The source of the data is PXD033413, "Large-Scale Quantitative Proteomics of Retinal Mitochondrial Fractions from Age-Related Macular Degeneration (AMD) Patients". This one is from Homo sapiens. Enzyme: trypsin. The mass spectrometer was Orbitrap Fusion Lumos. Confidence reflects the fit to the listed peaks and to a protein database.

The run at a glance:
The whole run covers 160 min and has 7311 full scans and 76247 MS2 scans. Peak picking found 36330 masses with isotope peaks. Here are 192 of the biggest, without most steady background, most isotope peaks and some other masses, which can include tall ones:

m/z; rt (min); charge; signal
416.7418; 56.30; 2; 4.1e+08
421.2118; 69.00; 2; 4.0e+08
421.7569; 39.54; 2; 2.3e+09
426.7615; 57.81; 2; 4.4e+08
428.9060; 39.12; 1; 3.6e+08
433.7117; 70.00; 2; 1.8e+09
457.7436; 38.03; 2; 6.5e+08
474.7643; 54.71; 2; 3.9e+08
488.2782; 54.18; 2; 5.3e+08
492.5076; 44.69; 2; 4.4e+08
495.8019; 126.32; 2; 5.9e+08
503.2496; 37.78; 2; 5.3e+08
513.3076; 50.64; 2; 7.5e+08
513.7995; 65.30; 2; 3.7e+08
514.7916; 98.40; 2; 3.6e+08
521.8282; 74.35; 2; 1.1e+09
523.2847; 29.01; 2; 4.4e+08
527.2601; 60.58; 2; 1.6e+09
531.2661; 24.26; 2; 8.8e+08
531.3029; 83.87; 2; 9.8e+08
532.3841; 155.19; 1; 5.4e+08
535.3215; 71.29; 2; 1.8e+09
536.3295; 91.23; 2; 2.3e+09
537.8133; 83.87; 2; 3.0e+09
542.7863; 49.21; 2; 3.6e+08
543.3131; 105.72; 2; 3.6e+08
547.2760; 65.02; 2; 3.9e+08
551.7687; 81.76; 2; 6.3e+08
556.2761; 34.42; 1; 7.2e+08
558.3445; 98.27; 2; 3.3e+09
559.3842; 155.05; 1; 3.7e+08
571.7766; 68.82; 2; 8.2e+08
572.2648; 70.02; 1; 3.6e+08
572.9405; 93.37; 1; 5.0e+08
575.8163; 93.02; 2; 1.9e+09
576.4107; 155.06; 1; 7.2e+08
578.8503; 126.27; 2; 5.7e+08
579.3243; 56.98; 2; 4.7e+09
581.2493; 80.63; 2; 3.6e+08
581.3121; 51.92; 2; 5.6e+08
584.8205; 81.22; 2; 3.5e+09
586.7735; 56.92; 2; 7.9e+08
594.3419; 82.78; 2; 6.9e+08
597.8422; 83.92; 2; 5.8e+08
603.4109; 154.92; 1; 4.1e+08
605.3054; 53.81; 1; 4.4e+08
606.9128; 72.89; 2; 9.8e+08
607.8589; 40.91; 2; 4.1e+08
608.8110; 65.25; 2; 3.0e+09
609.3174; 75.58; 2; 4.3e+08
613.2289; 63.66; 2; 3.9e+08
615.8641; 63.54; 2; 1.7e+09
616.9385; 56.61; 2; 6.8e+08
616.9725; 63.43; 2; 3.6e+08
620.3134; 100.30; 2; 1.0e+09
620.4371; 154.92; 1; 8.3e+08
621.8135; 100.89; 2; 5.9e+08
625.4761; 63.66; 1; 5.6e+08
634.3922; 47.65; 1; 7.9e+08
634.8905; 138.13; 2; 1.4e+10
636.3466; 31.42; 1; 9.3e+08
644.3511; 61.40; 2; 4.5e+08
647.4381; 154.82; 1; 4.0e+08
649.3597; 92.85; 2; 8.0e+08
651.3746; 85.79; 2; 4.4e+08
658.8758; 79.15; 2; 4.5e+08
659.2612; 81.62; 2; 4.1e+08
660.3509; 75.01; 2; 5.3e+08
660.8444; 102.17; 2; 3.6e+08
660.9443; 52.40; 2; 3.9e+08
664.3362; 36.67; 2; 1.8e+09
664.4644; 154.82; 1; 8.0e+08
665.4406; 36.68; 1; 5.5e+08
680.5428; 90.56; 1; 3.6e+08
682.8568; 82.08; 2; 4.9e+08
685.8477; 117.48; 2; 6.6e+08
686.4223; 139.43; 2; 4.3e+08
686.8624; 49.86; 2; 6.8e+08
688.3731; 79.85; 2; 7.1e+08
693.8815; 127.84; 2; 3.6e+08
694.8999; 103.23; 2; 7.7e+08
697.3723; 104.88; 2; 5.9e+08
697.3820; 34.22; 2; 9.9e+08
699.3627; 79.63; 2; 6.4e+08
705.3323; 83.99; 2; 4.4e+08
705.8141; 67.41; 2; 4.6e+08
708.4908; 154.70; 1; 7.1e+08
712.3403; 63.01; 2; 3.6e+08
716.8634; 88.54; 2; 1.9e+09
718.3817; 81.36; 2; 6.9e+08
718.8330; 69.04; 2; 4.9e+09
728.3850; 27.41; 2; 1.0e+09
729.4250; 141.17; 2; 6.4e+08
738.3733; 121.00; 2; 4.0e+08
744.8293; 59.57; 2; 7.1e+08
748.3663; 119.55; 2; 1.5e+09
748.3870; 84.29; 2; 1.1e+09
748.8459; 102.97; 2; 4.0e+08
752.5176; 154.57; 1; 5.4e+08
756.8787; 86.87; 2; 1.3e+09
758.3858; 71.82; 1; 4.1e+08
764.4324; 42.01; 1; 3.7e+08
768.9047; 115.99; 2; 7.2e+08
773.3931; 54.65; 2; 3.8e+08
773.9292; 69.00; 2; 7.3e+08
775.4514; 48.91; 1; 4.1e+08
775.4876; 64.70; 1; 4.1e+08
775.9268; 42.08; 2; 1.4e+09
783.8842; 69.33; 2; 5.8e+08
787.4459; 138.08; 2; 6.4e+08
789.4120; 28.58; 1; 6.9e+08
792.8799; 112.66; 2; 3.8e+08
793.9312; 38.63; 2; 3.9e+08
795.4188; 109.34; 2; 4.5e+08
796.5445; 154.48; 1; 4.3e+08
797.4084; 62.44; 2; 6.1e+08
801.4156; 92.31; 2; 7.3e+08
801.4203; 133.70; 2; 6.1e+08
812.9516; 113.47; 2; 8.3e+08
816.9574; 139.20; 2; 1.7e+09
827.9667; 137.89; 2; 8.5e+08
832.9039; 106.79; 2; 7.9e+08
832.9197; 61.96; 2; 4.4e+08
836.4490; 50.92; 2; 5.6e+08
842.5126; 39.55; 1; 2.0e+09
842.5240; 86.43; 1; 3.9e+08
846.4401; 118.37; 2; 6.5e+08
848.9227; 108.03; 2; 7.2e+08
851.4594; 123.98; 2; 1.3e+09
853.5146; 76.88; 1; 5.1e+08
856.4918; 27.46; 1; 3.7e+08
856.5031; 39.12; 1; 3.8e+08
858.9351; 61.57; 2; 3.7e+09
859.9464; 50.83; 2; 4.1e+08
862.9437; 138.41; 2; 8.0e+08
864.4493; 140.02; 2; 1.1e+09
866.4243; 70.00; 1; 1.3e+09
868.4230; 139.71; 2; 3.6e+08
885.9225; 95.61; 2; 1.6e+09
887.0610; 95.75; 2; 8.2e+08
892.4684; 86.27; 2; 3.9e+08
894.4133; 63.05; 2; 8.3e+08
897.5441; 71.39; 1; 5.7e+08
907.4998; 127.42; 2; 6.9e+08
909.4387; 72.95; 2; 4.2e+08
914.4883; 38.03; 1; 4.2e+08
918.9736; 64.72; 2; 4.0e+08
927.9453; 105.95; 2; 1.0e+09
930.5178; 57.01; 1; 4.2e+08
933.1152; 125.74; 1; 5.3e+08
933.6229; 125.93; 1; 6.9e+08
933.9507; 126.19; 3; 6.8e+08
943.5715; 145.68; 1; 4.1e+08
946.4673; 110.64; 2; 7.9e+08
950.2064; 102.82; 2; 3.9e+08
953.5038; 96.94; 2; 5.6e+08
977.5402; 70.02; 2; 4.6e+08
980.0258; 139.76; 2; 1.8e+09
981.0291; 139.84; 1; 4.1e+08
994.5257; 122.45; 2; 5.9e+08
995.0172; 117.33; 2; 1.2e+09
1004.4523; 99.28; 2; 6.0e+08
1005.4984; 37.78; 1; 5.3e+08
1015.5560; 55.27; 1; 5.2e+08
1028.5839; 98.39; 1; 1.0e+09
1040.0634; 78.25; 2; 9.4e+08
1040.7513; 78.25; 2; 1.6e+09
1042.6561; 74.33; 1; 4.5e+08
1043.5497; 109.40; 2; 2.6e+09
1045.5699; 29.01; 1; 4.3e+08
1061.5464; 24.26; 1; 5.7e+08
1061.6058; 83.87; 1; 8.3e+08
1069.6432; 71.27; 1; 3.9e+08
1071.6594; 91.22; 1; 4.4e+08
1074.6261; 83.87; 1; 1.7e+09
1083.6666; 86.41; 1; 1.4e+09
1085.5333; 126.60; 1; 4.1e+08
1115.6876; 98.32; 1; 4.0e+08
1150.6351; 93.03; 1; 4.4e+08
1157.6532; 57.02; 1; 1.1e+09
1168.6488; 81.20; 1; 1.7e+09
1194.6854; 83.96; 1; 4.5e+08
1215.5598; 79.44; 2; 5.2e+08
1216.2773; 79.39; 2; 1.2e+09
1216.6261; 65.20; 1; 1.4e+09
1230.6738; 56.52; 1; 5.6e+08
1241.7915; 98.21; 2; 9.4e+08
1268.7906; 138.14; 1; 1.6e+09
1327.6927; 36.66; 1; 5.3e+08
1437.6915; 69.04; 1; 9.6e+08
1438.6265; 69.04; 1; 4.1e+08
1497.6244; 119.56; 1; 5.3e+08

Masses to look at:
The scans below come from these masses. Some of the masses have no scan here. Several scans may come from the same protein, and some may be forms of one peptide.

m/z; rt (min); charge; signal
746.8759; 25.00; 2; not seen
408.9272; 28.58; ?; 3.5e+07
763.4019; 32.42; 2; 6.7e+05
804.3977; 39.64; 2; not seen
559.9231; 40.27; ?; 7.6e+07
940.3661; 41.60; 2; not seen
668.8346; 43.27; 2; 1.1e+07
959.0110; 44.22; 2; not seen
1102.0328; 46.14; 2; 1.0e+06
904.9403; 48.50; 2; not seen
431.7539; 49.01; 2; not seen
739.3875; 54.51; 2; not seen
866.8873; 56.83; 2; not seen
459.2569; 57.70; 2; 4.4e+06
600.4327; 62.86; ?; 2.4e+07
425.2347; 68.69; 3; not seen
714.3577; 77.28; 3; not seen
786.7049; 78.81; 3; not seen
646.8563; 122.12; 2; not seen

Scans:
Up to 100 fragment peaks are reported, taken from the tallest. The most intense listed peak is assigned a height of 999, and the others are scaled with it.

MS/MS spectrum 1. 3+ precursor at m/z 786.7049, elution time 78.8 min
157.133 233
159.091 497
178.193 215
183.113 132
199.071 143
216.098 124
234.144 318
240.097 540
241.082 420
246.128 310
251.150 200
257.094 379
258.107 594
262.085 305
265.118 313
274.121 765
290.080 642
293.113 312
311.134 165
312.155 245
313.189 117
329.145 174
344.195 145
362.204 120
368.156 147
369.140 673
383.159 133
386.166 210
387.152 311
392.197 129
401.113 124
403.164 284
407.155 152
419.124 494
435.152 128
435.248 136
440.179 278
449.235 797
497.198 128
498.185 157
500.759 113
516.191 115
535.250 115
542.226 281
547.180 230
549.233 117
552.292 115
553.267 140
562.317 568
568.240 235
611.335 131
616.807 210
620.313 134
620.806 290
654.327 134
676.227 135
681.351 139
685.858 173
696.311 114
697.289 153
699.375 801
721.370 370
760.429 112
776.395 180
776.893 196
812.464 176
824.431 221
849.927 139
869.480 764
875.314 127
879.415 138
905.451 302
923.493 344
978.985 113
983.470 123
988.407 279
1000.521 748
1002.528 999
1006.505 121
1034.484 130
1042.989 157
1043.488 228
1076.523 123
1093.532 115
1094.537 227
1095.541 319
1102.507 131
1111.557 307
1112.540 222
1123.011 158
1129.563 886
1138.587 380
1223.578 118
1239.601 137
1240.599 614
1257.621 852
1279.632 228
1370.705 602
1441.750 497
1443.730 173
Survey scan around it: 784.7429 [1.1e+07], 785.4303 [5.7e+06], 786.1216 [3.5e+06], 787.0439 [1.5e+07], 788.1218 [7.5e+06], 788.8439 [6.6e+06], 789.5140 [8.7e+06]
Ranking:
1. IC[Carbamidomethyl]EEQEQALQEMGLHLSQSK, 0.99
Protein: RUN and FYVE domain-containing protein 1 (RUFY1, Q96T51)
Explained peaks: y10 (1129.563), y11 (1257.621), y6 (699.375), y4 (449.235), b2 (274.121), y8 (869.480), y9 (1000.521), int EEQ-18 (369.140), int C[Carbamidomethyl]E (290.080), y11-17 (1240.599), y12 (1370.705), int EQ (258.107), y5 (562.317), int EQ-18 (240.097), y13 (1441.750), int C[Carbamidomethyl]EE (419.124), y13^2 (721.370), y2 (234.144), int EEQ (387.152), a2 (246.128), y10-18 (1111.557), int C[Carbamidomethyl]E-28 (262.085), y16-17^2 (905.451), y11-17^2 (620.806), b3 (403.164), b8 (988.407), int C[Carbamidomethyl]EEQ (547.180), y18^2 13C (1043.488), y10-17 (1112.540), int QEQ (386.166), int LH (251.150), y14-17^2 (776.893), y14-18^2 (776.395), y7 (812.464), int EQA (329.145), y12^2 (685.858), int EQA-18 (311.134), y19^2 (1123.011), y18^2 (1042.989), int QEQ-18 (368.156), y3-18 (344.195), y15^2 (849.927), y11-18 (1239.601), y8^2 (435.248), y11-18^2 (620.313), y18-17^2 (1034.484), int SQ (216.098), int C[Carbamidomethyl]EE-18 (401.113), y3 (362.204), int QAL (313.189), int EEQE (516.191), y9^2 (500.759)

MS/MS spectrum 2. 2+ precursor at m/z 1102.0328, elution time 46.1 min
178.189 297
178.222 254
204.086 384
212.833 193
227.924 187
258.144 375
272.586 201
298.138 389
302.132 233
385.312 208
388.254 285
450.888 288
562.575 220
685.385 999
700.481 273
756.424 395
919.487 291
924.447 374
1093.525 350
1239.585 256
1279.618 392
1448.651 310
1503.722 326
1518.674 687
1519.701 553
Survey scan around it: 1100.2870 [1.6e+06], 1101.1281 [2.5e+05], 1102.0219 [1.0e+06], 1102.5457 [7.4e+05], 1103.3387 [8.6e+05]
Ranking:
1. AEKELESHSSWYAPEALQK, 0.90
Protein: Stromal interaction molecule 1 (STIM1, Q13586)
Explained peaks: y6 (685.385), b13 (1518.674), y7 (756.424), y11 (1279.618), int APE (298.138), y2-17 (258.144), b8 (924.447), parent-17^2 (1093.525), y13 (1503.722), y8 (919.487), y3 (388.254)

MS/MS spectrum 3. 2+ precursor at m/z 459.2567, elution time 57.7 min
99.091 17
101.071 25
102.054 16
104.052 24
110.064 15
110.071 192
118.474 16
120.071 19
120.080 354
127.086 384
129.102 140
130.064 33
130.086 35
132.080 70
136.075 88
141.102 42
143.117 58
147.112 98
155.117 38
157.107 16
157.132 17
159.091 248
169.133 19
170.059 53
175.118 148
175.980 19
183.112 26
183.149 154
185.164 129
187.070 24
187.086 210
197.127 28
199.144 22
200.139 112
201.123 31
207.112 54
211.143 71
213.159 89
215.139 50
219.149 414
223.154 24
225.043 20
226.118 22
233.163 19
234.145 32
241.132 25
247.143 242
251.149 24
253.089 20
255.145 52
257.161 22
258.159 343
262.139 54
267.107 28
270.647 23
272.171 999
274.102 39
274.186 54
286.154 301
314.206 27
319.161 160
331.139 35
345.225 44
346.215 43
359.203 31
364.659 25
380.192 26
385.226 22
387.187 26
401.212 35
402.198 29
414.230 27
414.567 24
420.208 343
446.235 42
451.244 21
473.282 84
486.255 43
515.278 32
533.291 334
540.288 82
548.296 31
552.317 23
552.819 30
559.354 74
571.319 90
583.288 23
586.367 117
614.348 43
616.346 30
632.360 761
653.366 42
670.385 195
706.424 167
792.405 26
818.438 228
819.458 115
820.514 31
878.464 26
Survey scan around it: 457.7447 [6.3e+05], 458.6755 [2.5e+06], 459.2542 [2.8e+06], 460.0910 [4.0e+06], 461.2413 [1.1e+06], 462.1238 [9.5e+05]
Ranking:
1. VWVLTGDK, 0.99
Protein: Phospholipid-transporting ATPase IG (ATP11C, Q8NB49) (or a close relative)
Explained peaks: y6 (632.360), y4 (420.208), a2 (258.159), y5 (533.291), b2 (286.154), imm. W (159.091), y7 (818.438), y3 (319.161), y1-18 (129.102), y1 (147.112), y2 (262.139), y6-18 (614.348), int TGD (274.102), y7-17^2 (401.212), y1-17 (130.086), y5-18 (515.278), y4-18 (402.198), int VLT (314.206), int LTGD (387.187), b3 (385.226)

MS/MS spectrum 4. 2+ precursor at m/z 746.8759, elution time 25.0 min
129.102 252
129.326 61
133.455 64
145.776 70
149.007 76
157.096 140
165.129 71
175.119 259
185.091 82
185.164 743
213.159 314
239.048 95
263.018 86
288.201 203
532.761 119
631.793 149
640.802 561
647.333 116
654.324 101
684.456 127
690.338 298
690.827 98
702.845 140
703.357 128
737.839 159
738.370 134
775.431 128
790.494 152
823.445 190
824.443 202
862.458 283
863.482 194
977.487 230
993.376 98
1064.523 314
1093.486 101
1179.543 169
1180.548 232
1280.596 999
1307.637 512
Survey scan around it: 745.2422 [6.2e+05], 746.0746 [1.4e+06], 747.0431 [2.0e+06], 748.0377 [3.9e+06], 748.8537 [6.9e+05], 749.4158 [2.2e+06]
Ranking:
1. IVTDSDSKTEELR, 0.99
Protein: STE20-like serine/threonine-protein kinase (SLK, Q9H2G2)
Explained peaks: y11 (1280.596), a2 (185.164), y11^2 (640.802), y9 (1064.523), b2 (213.159), y12^2 (690.338), y7 (862.458), y1 (175.119), y10 13C (1180.548), y8 (977.487), y2 (288.201), y10 (1179.543), y11-18^2 (631.793), parent-17^2 (738.370), y6 (775.431), y9^2 (532.761), y5 (647.333)

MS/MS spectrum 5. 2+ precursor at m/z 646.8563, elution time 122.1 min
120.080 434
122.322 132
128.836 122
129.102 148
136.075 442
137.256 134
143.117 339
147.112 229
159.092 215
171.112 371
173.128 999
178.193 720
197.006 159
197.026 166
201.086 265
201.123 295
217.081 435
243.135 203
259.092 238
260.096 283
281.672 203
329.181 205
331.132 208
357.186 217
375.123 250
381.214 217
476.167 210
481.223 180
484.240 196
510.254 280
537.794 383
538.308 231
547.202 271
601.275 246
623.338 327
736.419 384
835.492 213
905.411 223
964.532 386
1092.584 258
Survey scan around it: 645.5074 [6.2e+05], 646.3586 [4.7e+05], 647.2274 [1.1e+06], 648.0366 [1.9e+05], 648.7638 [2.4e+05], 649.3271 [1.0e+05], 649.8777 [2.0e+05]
Ranking:
1. SLQEVLLEFSK, 0.99
Protein: Pleckstrin homology domain-containing family M member 1 (PLEKHM1, Q9Y4G2)
Explained peaks: a2 (173.128), imm. F (120.080), y8 (964.532), y6 (736.419), y9-18^2 (537.794), y5 (623.338), b2 (201.123), y4 (510.254), y9 (1092.584), y1 (147.112), y3 (381.214), y7 (835.492), b3 (329.181), int LE (243.135), y1-18 (129.102)

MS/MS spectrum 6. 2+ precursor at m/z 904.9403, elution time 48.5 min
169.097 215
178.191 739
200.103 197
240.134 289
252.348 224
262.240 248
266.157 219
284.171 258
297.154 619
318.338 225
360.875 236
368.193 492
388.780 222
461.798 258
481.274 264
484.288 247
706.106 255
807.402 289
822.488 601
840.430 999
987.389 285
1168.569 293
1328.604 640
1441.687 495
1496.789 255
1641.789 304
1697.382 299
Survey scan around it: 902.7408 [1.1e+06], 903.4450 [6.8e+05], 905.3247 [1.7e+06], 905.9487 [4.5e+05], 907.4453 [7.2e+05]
Ranking:
1. APAQLC[Carbamidomethyl]EGC[Carbamidomethyl]PLQSLHK, 0.99
Protein: TBC1 domain family member 1 (TBC1D1, Q86TI0)
Explained peaks: y11 (1328.604), int PAQ (297.154), y7 (822.488), y12 (1441.687), b4 (368.193), y10 (1168.569), b3 (240.134), b9 (987.389), b5 (481.274), y2 (284.171), y4 (484.288), b2 (169.097), int AQ (200.103)

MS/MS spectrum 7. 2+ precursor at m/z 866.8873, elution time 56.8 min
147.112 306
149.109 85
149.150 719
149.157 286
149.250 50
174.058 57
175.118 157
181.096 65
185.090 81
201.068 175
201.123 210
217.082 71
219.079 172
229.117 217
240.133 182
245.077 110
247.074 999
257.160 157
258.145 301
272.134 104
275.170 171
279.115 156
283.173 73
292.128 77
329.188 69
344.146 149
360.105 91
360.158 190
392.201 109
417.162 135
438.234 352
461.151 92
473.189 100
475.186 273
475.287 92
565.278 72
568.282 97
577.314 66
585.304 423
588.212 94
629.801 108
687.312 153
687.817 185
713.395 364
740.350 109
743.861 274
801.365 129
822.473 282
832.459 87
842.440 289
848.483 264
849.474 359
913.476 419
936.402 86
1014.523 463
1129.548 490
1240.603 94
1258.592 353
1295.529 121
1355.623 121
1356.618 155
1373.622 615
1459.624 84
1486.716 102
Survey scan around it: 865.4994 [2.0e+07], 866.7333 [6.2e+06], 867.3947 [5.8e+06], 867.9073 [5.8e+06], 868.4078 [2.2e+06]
Ranking:
1. MDLDEDTAEKFYQK, 0.99
Protein: 3-keto-steroid reductase/17-beta-hydroxysteroid dehydrogenase 7 (HSD17B7, P56937)
Explained peaks: b2 (247.074), y11 (1373.622), y9 (1129.548), y8 (1014.523), y4 (585.304), y7 (913.476), y5 (713.395), y10 (1258.592), y3 (438.234), y1 (147.112), y2-17 (258.145), y6 (842.440), y12^2 (743.861), b4 (475.186), int DL (229.117), int DL-28 (201.123), b3 (360.158), y11^2 13C (687.817), a2 (219.079), y2 (275.170), y2-18 (257.160), y11-18 13C (1356.618), y11^2 (687.312), int DLD (344.146), int EDTA (417.162), y13^2 (801.365), y11-18 (1355.623), b11 (1295.529), int DE (245.077), y10^2 (629.801), y12 (1486.716), int DLDE (473.189), y4-17 (568.282), int DEDT (461.151), int DED (360.105), int YQ (292.128), y9^2 (565.278), int DT (217.082)

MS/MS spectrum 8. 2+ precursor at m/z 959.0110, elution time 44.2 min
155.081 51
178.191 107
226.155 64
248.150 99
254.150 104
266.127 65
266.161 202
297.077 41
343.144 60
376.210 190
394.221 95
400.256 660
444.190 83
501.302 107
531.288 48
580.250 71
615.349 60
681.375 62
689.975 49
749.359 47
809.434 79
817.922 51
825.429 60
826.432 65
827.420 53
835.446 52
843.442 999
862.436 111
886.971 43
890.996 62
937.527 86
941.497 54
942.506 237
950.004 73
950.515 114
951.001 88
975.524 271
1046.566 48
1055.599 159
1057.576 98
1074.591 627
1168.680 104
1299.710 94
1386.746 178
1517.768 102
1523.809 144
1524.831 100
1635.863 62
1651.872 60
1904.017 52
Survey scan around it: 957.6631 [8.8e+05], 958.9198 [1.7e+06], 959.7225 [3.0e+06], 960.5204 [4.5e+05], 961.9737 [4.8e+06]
Ranking:
1. HKQHSMILVPMNTPGVK, 0.99
Protein: Acyl-CoA dehydrogenase family member 11 (ACAD11, Q709F0)
Explained peaks: y8 (843.442), y4 (400.256), b9 (1074.591), b8 (975.524), y9 (942.506), b2 (266.161), b3-18 (376.210), y13 (1386.746), y10 (1055.599), y14 (1523.809), parent-17^2 (950.515), b7 (862.436), y5 (501.302), int PGV (254.150), y11 (1168.680), b13 (1517.768), b2-18 (248.150), b9-17 (1057.576), b3 (394.221), y12 (1299.710), int PMNT (444.190), parent-18^2 (950.004), int QH (266.127), y15^2 (826.432), y8-18 (825.429), int PMN (343.144), y15 (1651.872), y6 (615.349), b15-18^2 (827.420), y15-17^2 (817.922), int PG (155.081), b4 (531.288), b6 (749.359)

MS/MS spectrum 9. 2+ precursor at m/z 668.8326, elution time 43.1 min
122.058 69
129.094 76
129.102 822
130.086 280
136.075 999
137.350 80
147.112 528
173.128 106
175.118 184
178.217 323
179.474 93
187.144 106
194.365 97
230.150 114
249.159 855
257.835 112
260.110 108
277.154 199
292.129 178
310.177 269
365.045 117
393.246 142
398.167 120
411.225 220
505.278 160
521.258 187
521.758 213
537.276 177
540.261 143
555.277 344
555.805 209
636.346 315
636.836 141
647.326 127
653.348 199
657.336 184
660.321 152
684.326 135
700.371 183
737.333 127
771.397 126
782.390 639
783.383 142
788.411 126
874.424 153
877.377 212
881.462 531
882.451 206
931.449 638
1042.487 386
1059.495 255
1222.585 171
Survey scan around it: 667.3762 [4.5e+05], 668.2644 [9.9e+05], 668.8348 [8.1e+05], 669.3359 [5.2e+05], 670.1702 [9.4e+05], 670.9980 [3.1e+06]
Ranking:
1. [Gln->pyro-Glu]-QDTKVELETYK, 0.99
Protein: RUN and FYVE domain-containing protein 1 (RUFY1, Q96T51)
Explained peaks: imm. Y (136.075), y1-18 (129.102), y6 (782.390), y7 (881.462), y1 (147.112), b5 (555.277), y1-17 (130.086), y2 (310.177), y3 (411.225), y9^2 (555.805), y5 (653.348), b5-18 (537.276), y8^2 (505.278), parent-17^2 (660.321), y4 (540.261), b6 (684.326)

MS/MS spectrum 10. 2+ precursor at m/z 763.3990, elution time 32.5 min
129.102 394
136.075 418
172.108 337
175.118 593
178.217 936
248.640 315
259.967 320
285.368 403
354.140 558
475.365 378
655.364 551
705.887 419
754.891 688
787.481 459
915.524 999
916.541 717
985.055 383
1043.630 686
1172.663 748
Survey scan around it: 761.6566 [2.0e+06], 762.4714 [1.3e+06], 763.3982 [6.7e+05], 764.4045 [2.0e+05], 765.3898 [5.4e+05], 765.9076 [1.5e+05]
Ranking:
1. DTHEKQDTLVALR, 0.99
Protein: RUN and FYVE domain-containing protein 1 (RUFY1, Q96T51)
Explained peaks: y8 (915.524), y10 (1172.663), parent-17^2 (754.891), y9 (1043.630), y1 (175.118), b3 (354.140), y11^2 (655.364), y12^2 (705.887)

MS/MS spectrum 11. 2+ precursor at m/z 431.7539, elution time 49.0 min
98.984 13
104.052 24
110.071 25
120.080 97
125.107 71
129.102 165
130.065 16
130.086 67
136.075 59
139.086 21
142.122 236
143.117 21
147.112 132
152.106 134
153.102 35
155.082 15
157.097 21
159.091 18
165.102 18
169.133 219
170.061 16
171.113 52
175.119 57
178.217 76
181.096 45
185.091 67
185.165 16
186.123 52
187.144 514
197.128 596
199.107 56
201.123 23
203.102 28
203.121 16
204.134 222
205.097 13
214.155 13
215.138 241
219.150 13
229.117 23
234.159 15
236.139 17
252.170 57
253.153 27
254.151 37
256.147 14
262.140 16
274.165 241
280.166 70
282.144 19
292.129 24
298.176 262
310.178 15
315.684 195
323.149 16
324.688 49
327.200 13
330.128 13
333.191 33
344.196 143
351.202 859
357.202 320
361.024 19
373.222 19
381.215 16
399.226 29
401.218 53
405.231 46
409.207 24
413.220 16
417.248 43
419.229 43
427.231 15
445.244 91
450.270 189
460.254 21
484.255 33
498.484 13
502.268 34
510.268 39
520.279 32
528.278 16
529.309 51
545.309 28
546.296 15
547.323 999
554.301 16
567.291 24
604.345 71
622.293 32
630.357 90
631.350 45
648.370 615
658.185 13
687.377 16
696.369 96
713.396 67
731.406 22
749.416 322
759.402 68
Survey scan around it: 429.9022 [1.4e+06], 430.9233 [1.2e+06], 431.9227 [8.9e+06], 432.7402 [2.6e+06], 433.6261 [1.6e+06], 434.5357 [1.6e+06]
Ranking:
1. LTTPVFGK, 0.99
Protein: Lanosterol 14-alpha demethylase (CYP51A1, Q16850)
Explained peaks: y5 (547.323), y3 (351.202), y6 (648.370), b2-18 (197.128), a2 (187.144), y7 (749.416), b3-18 (298.176), b2 (215.138), y5^2 (274.165), y2 (204.134), y6-18^2 (315.684), y4 (450.270), y1-18 (129.102), int PVF (344.196), y1 (147.112), imm. F (120.080), int TPVF (445.244), y6-18 (630.357), int TT-18 (185.091), y1-17 (130.086), int TP (199.107), int PVFG (401.218), y2-18 (186.123), int TP-28 (171.113), y6^2 (324.688), int TP-18 (181.096), y6-17 (631.350), y3-18 (333.191), int TTPV (399.226), int TT (203.102), y7-18 (731.406), int FG (205.097)

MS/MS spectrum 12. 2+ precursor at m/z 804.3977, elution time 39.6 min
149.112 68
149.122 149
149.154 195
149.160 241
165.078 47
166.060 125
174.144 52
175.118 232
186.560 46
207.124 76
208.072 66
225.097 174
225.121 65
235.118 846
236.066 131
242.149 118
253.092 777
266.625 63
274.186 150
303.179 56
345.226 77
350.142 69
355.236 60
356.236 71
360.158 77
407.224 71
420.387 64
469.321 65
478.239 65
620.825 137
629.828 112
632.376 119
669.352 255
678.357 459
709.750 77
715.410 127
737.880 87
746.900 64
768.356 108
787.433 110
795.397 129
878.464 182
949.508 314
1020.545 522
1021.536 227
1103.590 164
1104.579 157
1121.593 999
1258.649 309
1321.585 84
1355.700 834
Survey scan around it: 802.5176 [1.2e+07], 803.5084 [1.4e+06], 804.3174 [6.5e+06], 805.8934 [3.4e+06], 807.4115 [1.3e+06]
Ranking:
1. DHPHTAAYLQELGR, 0.99
Protein: Putative peptidyl-tRNA hydrolase PTRHD1 (PTRHD1, Q6GMV3)
Explained peaks: y10 (1121.593), int HP (235.118), y12 (1355.700), b2 (253.092), y9 (1020.545), y12^2 (678.357), y8 (949.508), y11 (1258.649), y12-18^2 (669.352), y1 (175.118), y7 (878.464), a2 (225.097), y10-18 (1103.590), y11-18^2 (620.825), parent-18^2 (795.397), y6 (715.410), int LQ (242.149), y11^2 (629.828), y13-18^2 (737.880), y3 (345.226), int HP-28 (207.124), b3 (350.142), int PHTAA (478.239)

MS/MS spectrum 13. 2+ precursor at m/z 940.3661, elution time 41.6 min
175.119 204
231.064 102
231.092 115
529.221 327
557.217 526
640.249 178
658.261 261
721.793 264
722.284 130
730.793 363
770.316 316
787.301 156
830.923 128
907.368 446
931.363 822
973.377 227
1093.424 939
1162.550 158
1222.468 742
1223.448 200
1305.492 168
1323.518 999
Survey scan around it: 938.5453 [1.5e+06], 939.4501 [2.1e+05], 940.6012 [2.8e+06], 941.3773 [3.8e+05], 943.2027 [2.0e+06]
Ranking:
1. C[Pyro-carbamidomethyl]LYHTEGEHC[Carbamidomethyl]QFC[Carbamidomethyl]R, 0.70
2. something else, 0.30
Protein: Laminin subunit beta-1 (LAMB1, P07942), if the peptide is right
Explained peaks: y10 (1323.518), y8 (1093.424), parent-18^2 (931.363), y9 (1222.468), b4 (557.217), y6 (907.368), y11^2 (730.793), a4 (529.221), y5 (770.316), y11-18^2 (721.793), b5 (658.261), b8 (973.377), y1 (175.119), b5-18 (640.249), y10-18 (1305.492), b6 (787.301), y11-17^2 (722.284)

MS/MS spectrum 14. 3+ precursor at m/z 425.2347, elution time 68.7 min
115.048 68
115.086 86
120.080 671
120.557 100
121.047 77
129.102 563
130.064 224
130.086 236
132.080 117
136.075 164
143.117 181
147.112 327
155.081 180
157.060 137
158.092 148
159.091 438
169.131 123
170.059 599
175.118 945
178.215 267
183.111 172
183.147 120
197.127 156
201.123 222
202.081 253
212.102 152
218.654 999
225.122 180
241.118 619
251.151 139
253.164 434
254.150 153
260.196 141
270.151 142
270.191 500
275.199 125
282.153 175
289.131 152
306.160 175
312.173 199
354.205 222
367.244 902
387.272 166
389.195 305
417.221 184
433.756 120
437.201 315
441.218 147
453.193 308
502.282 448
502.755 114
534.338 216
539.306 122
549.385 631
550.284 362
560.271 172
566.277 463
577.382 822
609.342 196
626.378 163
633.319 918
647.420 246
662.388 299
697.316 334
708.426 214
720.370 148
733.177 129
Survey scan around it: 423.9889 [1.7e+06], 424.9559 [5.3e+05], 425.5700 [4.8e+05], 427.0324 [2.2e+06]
Ranking:
1. LRPPIMIM[Oxidation]MR, 0.75
2. LRPPIM[Oxidation]IMMR, 0.15
3. LRPPIMIMM[Oxidation]R, 0.05
The fragments leave the site open.
Protein: Lanosterol 14-alpha demethylase (CYP51A1, Q16850)
Explained peaks (top candidate): y1 (175.118), y5-64 (633.319), b3 (367.244), b5 (577.382), a5 (549.385), b2 (270.191), y4 (566.277), y4-64 (502.282), b2-17 (253.164), y5 (697.316), y3 (453.193), y3-64 (389.195), b6 (708.426), y2 (306.160), y2-17 (289.131), y1-17 (158.092), y8^2 (502.755)

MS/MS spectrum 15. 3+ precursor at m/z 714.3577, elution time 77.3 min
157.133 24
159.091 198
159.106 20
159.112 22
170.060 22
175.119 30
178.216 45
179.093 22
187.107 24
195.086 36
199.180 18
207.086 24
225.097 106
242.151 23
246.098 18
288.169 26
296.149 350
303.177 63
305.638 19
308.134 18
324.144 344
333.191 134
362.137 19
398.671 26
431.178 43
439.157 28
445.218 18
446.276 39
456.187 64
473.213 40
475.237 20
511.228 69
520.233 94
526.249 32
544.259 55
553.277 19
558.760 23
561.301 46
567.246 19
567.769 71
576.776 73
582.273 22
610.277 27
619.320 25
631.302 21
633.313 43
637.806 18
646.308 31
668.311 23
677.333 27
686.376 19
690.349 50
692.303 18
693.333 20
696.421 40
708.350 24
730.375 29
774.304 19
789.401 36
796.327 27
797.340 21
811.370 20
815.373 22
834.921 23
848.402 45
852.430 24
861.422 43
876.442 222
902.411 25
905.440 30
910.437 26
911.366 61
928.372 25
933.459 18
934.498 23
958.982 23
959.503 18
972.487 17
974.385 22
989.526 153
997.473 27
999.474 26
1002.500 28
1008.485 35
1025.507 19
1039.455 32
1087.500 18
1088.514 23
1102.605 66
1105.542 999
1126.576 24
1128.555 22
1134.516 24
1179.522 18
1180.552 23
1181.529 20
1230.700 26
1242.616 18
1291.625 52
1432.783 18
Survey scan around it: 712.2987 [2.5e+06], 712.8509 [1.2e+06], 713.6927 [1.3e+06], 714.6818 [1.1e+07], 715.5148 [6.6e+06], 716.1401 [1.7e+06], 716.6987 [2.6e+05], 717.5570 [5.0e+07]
Ranking:
1. HSTFHGEDKLISVEDLWK, 0.99
Protein: Stromal interaction molecule 1 (STIM1, Q13586)
Explained peaks: y7 (876.442), imm. W (159.091), y8 (989.526), y2 (333.191), b2 (225.097), b9^2 (520.233), b10^2 (576.776), b10-18^2 (567.769), b9-18^2 (511.228), y9 (1102.605), b8^2 (456.187), b8 (911.366), y5 (690.349), y4 (561.301), b15^2 (848.402), int SVED (431.178), b11^2 (633.313), b4 (473.213), y3 (446.276), y6 (789.401), b9 (1039.455), int HGED (439.157), y17^2 (1002.500), b5 (610.277), b7 (796.327), b7^2 (398.671), y10 (1230.700), b2-18 (207.086), b10-18 (1134.516), parent-18^3 (708.350), b12-17^2 (668.311), y16^2 (958.982), y14^2 (834.921), a5 (582.273), b5^2 (305.638), a4 (445.218), b3-18 (308.134), y8-17 (972.487)

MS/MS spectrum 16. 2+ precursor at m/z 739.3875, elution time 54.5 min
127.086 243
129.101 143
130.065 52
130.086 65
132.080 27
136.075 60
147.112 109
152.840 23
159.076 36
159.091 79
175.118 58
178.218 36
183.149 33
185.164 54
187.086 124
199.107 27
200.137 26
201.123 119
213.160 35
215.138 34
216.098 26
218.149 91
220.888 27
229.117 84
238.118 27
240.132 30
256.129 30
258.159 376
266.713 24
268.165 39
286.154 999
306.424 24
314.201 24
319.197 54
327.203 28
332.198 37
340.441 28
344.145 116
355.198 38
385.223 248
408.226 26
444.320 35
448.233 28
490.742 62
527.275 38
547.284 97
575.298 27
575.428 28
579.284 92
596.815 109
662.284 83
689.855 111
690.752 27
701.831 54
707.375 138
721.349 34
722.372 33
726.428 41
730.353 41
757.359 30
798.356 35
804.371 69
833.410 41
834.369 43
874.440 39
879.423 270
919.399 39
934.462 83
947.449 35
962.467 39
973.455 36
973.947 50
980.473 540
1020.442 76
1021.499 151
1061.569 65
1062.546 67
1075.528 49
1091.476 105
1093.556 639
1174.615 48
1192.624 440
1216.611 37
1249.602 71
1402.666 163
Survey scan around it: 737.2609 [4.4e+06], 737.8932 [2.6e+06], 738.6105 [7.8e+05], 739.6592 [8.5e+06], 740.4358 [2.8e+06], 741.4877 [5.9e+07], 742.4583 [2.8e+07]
Relative to scan 3, the neutral mass is about 560.26 Da heavier. Recurring here: scan 3's b2, b3 and y1. Shifted by that mass: scan 3's y3 to 879.423 (y8 here), y4 to 980.473 (y9 here), y5 to 1093.556 (y10 here), y6 to 1192.624 (y11 here).
Ranking:
1. VWVLTGDKMETAK, 0.99
Protein: Phospholipid-transporting ATPase IG (ATP11C, Q8NB49)
Explained peaks: b2 (286.154), y10 (1093.556), y9 (980.473), y11 (1192.624), a2 (258.159), y8 (879.423), b3 (385.223), y1-18 (129.101), y6 (707.375), y2-17 (201.123), y12^2 (689.855), y1 (147.112), y11^2 (596.815), y10^2 (547.284), y5 (579.284), y2 (218.149), imm. W (159.091), y1-17 (130.086), y9^2 (490.742), y3 (319.197), int VL-28 (185.164), y11-18 (1174.615), y9-18 (962.467), int TG (159.076), int VL (213.160), int LT (215.138), y2-18 (200.137)

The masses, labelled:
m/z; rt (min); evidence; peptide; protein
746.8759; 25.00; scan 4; IVTDSDSKTEELR; SLK
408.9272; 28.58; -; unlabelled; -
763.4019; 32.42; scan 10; DTHEKQDTLVALR; RUFY1
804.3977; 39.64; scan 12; DHPHTAAYLQELGR; PTRHD1
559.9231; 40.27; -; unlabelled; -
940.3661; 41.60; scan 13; C[Pyro-carbamidomethyl]LYHTEGEHC[Carbamidomethyl]QFC[Carbamidomethyl]R (uncertain); LAMB1, if the peptide is right
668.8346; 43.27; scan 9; [Gln->pyro-Glu]-QDTKVELETYK; RUFY1
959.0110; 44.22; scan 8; HKQHSMILVPMNTPGVK; ACAD11
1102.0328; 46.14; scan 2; AEKELESHSSWYAPEALQK; STIM1
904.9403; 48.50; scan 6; APAQLC[Carbamidomethyl]EGC[Carbamidomethyl]PLQSLHK; TBC1D1
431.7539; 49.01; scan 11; LTTPVFGK; CYP51A1
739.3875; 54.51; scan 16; VWVLTGDKMETAK; ATP11C
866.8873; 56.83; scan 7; MDLDEDTAEKFYQK; HSD17B7
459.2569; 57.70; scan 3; VWVLTGDK; ATP11C (or a close relative)
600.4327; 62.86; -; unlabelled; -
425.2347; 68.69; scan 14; LRPPIMIM[Oxidation]MR (site uncertain); CYP51A1
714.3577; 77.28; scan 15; HSTFHGEDKLISVEDLWK; STIM1
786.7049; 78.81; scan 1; IC[Carbamidomethyl]EEQEQALQEMGLHLSQSK; RUFY1
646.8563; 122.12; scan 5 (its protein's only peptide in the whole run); SLQEVLLEFSK; PLEKHM1 (rests on one peptide)

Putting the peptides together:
- Scans 1, 9 and 10: 3 peptides of RUN and FYVE domain-containing protein 1 (RUFY1, Q96T51). These scans cover residues 380-390, 441-453 and 602-621 of its 708 residues.
- Scans 2 and 15: 2 peptides of Stromal interaction molecule 1 (STIM1, Q13586). These scans cover residues 105-122 and 331-349 of its 685 residues.
- Scans 3 and 16: 2 peptides of Phospholipid-transporting ATPase IG (ATP11C, Q8NB49). These scans cover residues 673-685 of its 1132 residues. 1 of the peptides could also come from a close relative.
- Scans 11 and 14: 2 peptides of Lanosterol 14-alpha demethylase (CYP51A1, Q16850). These scans cover residues 140-147 and 379-388 of its 509 residues.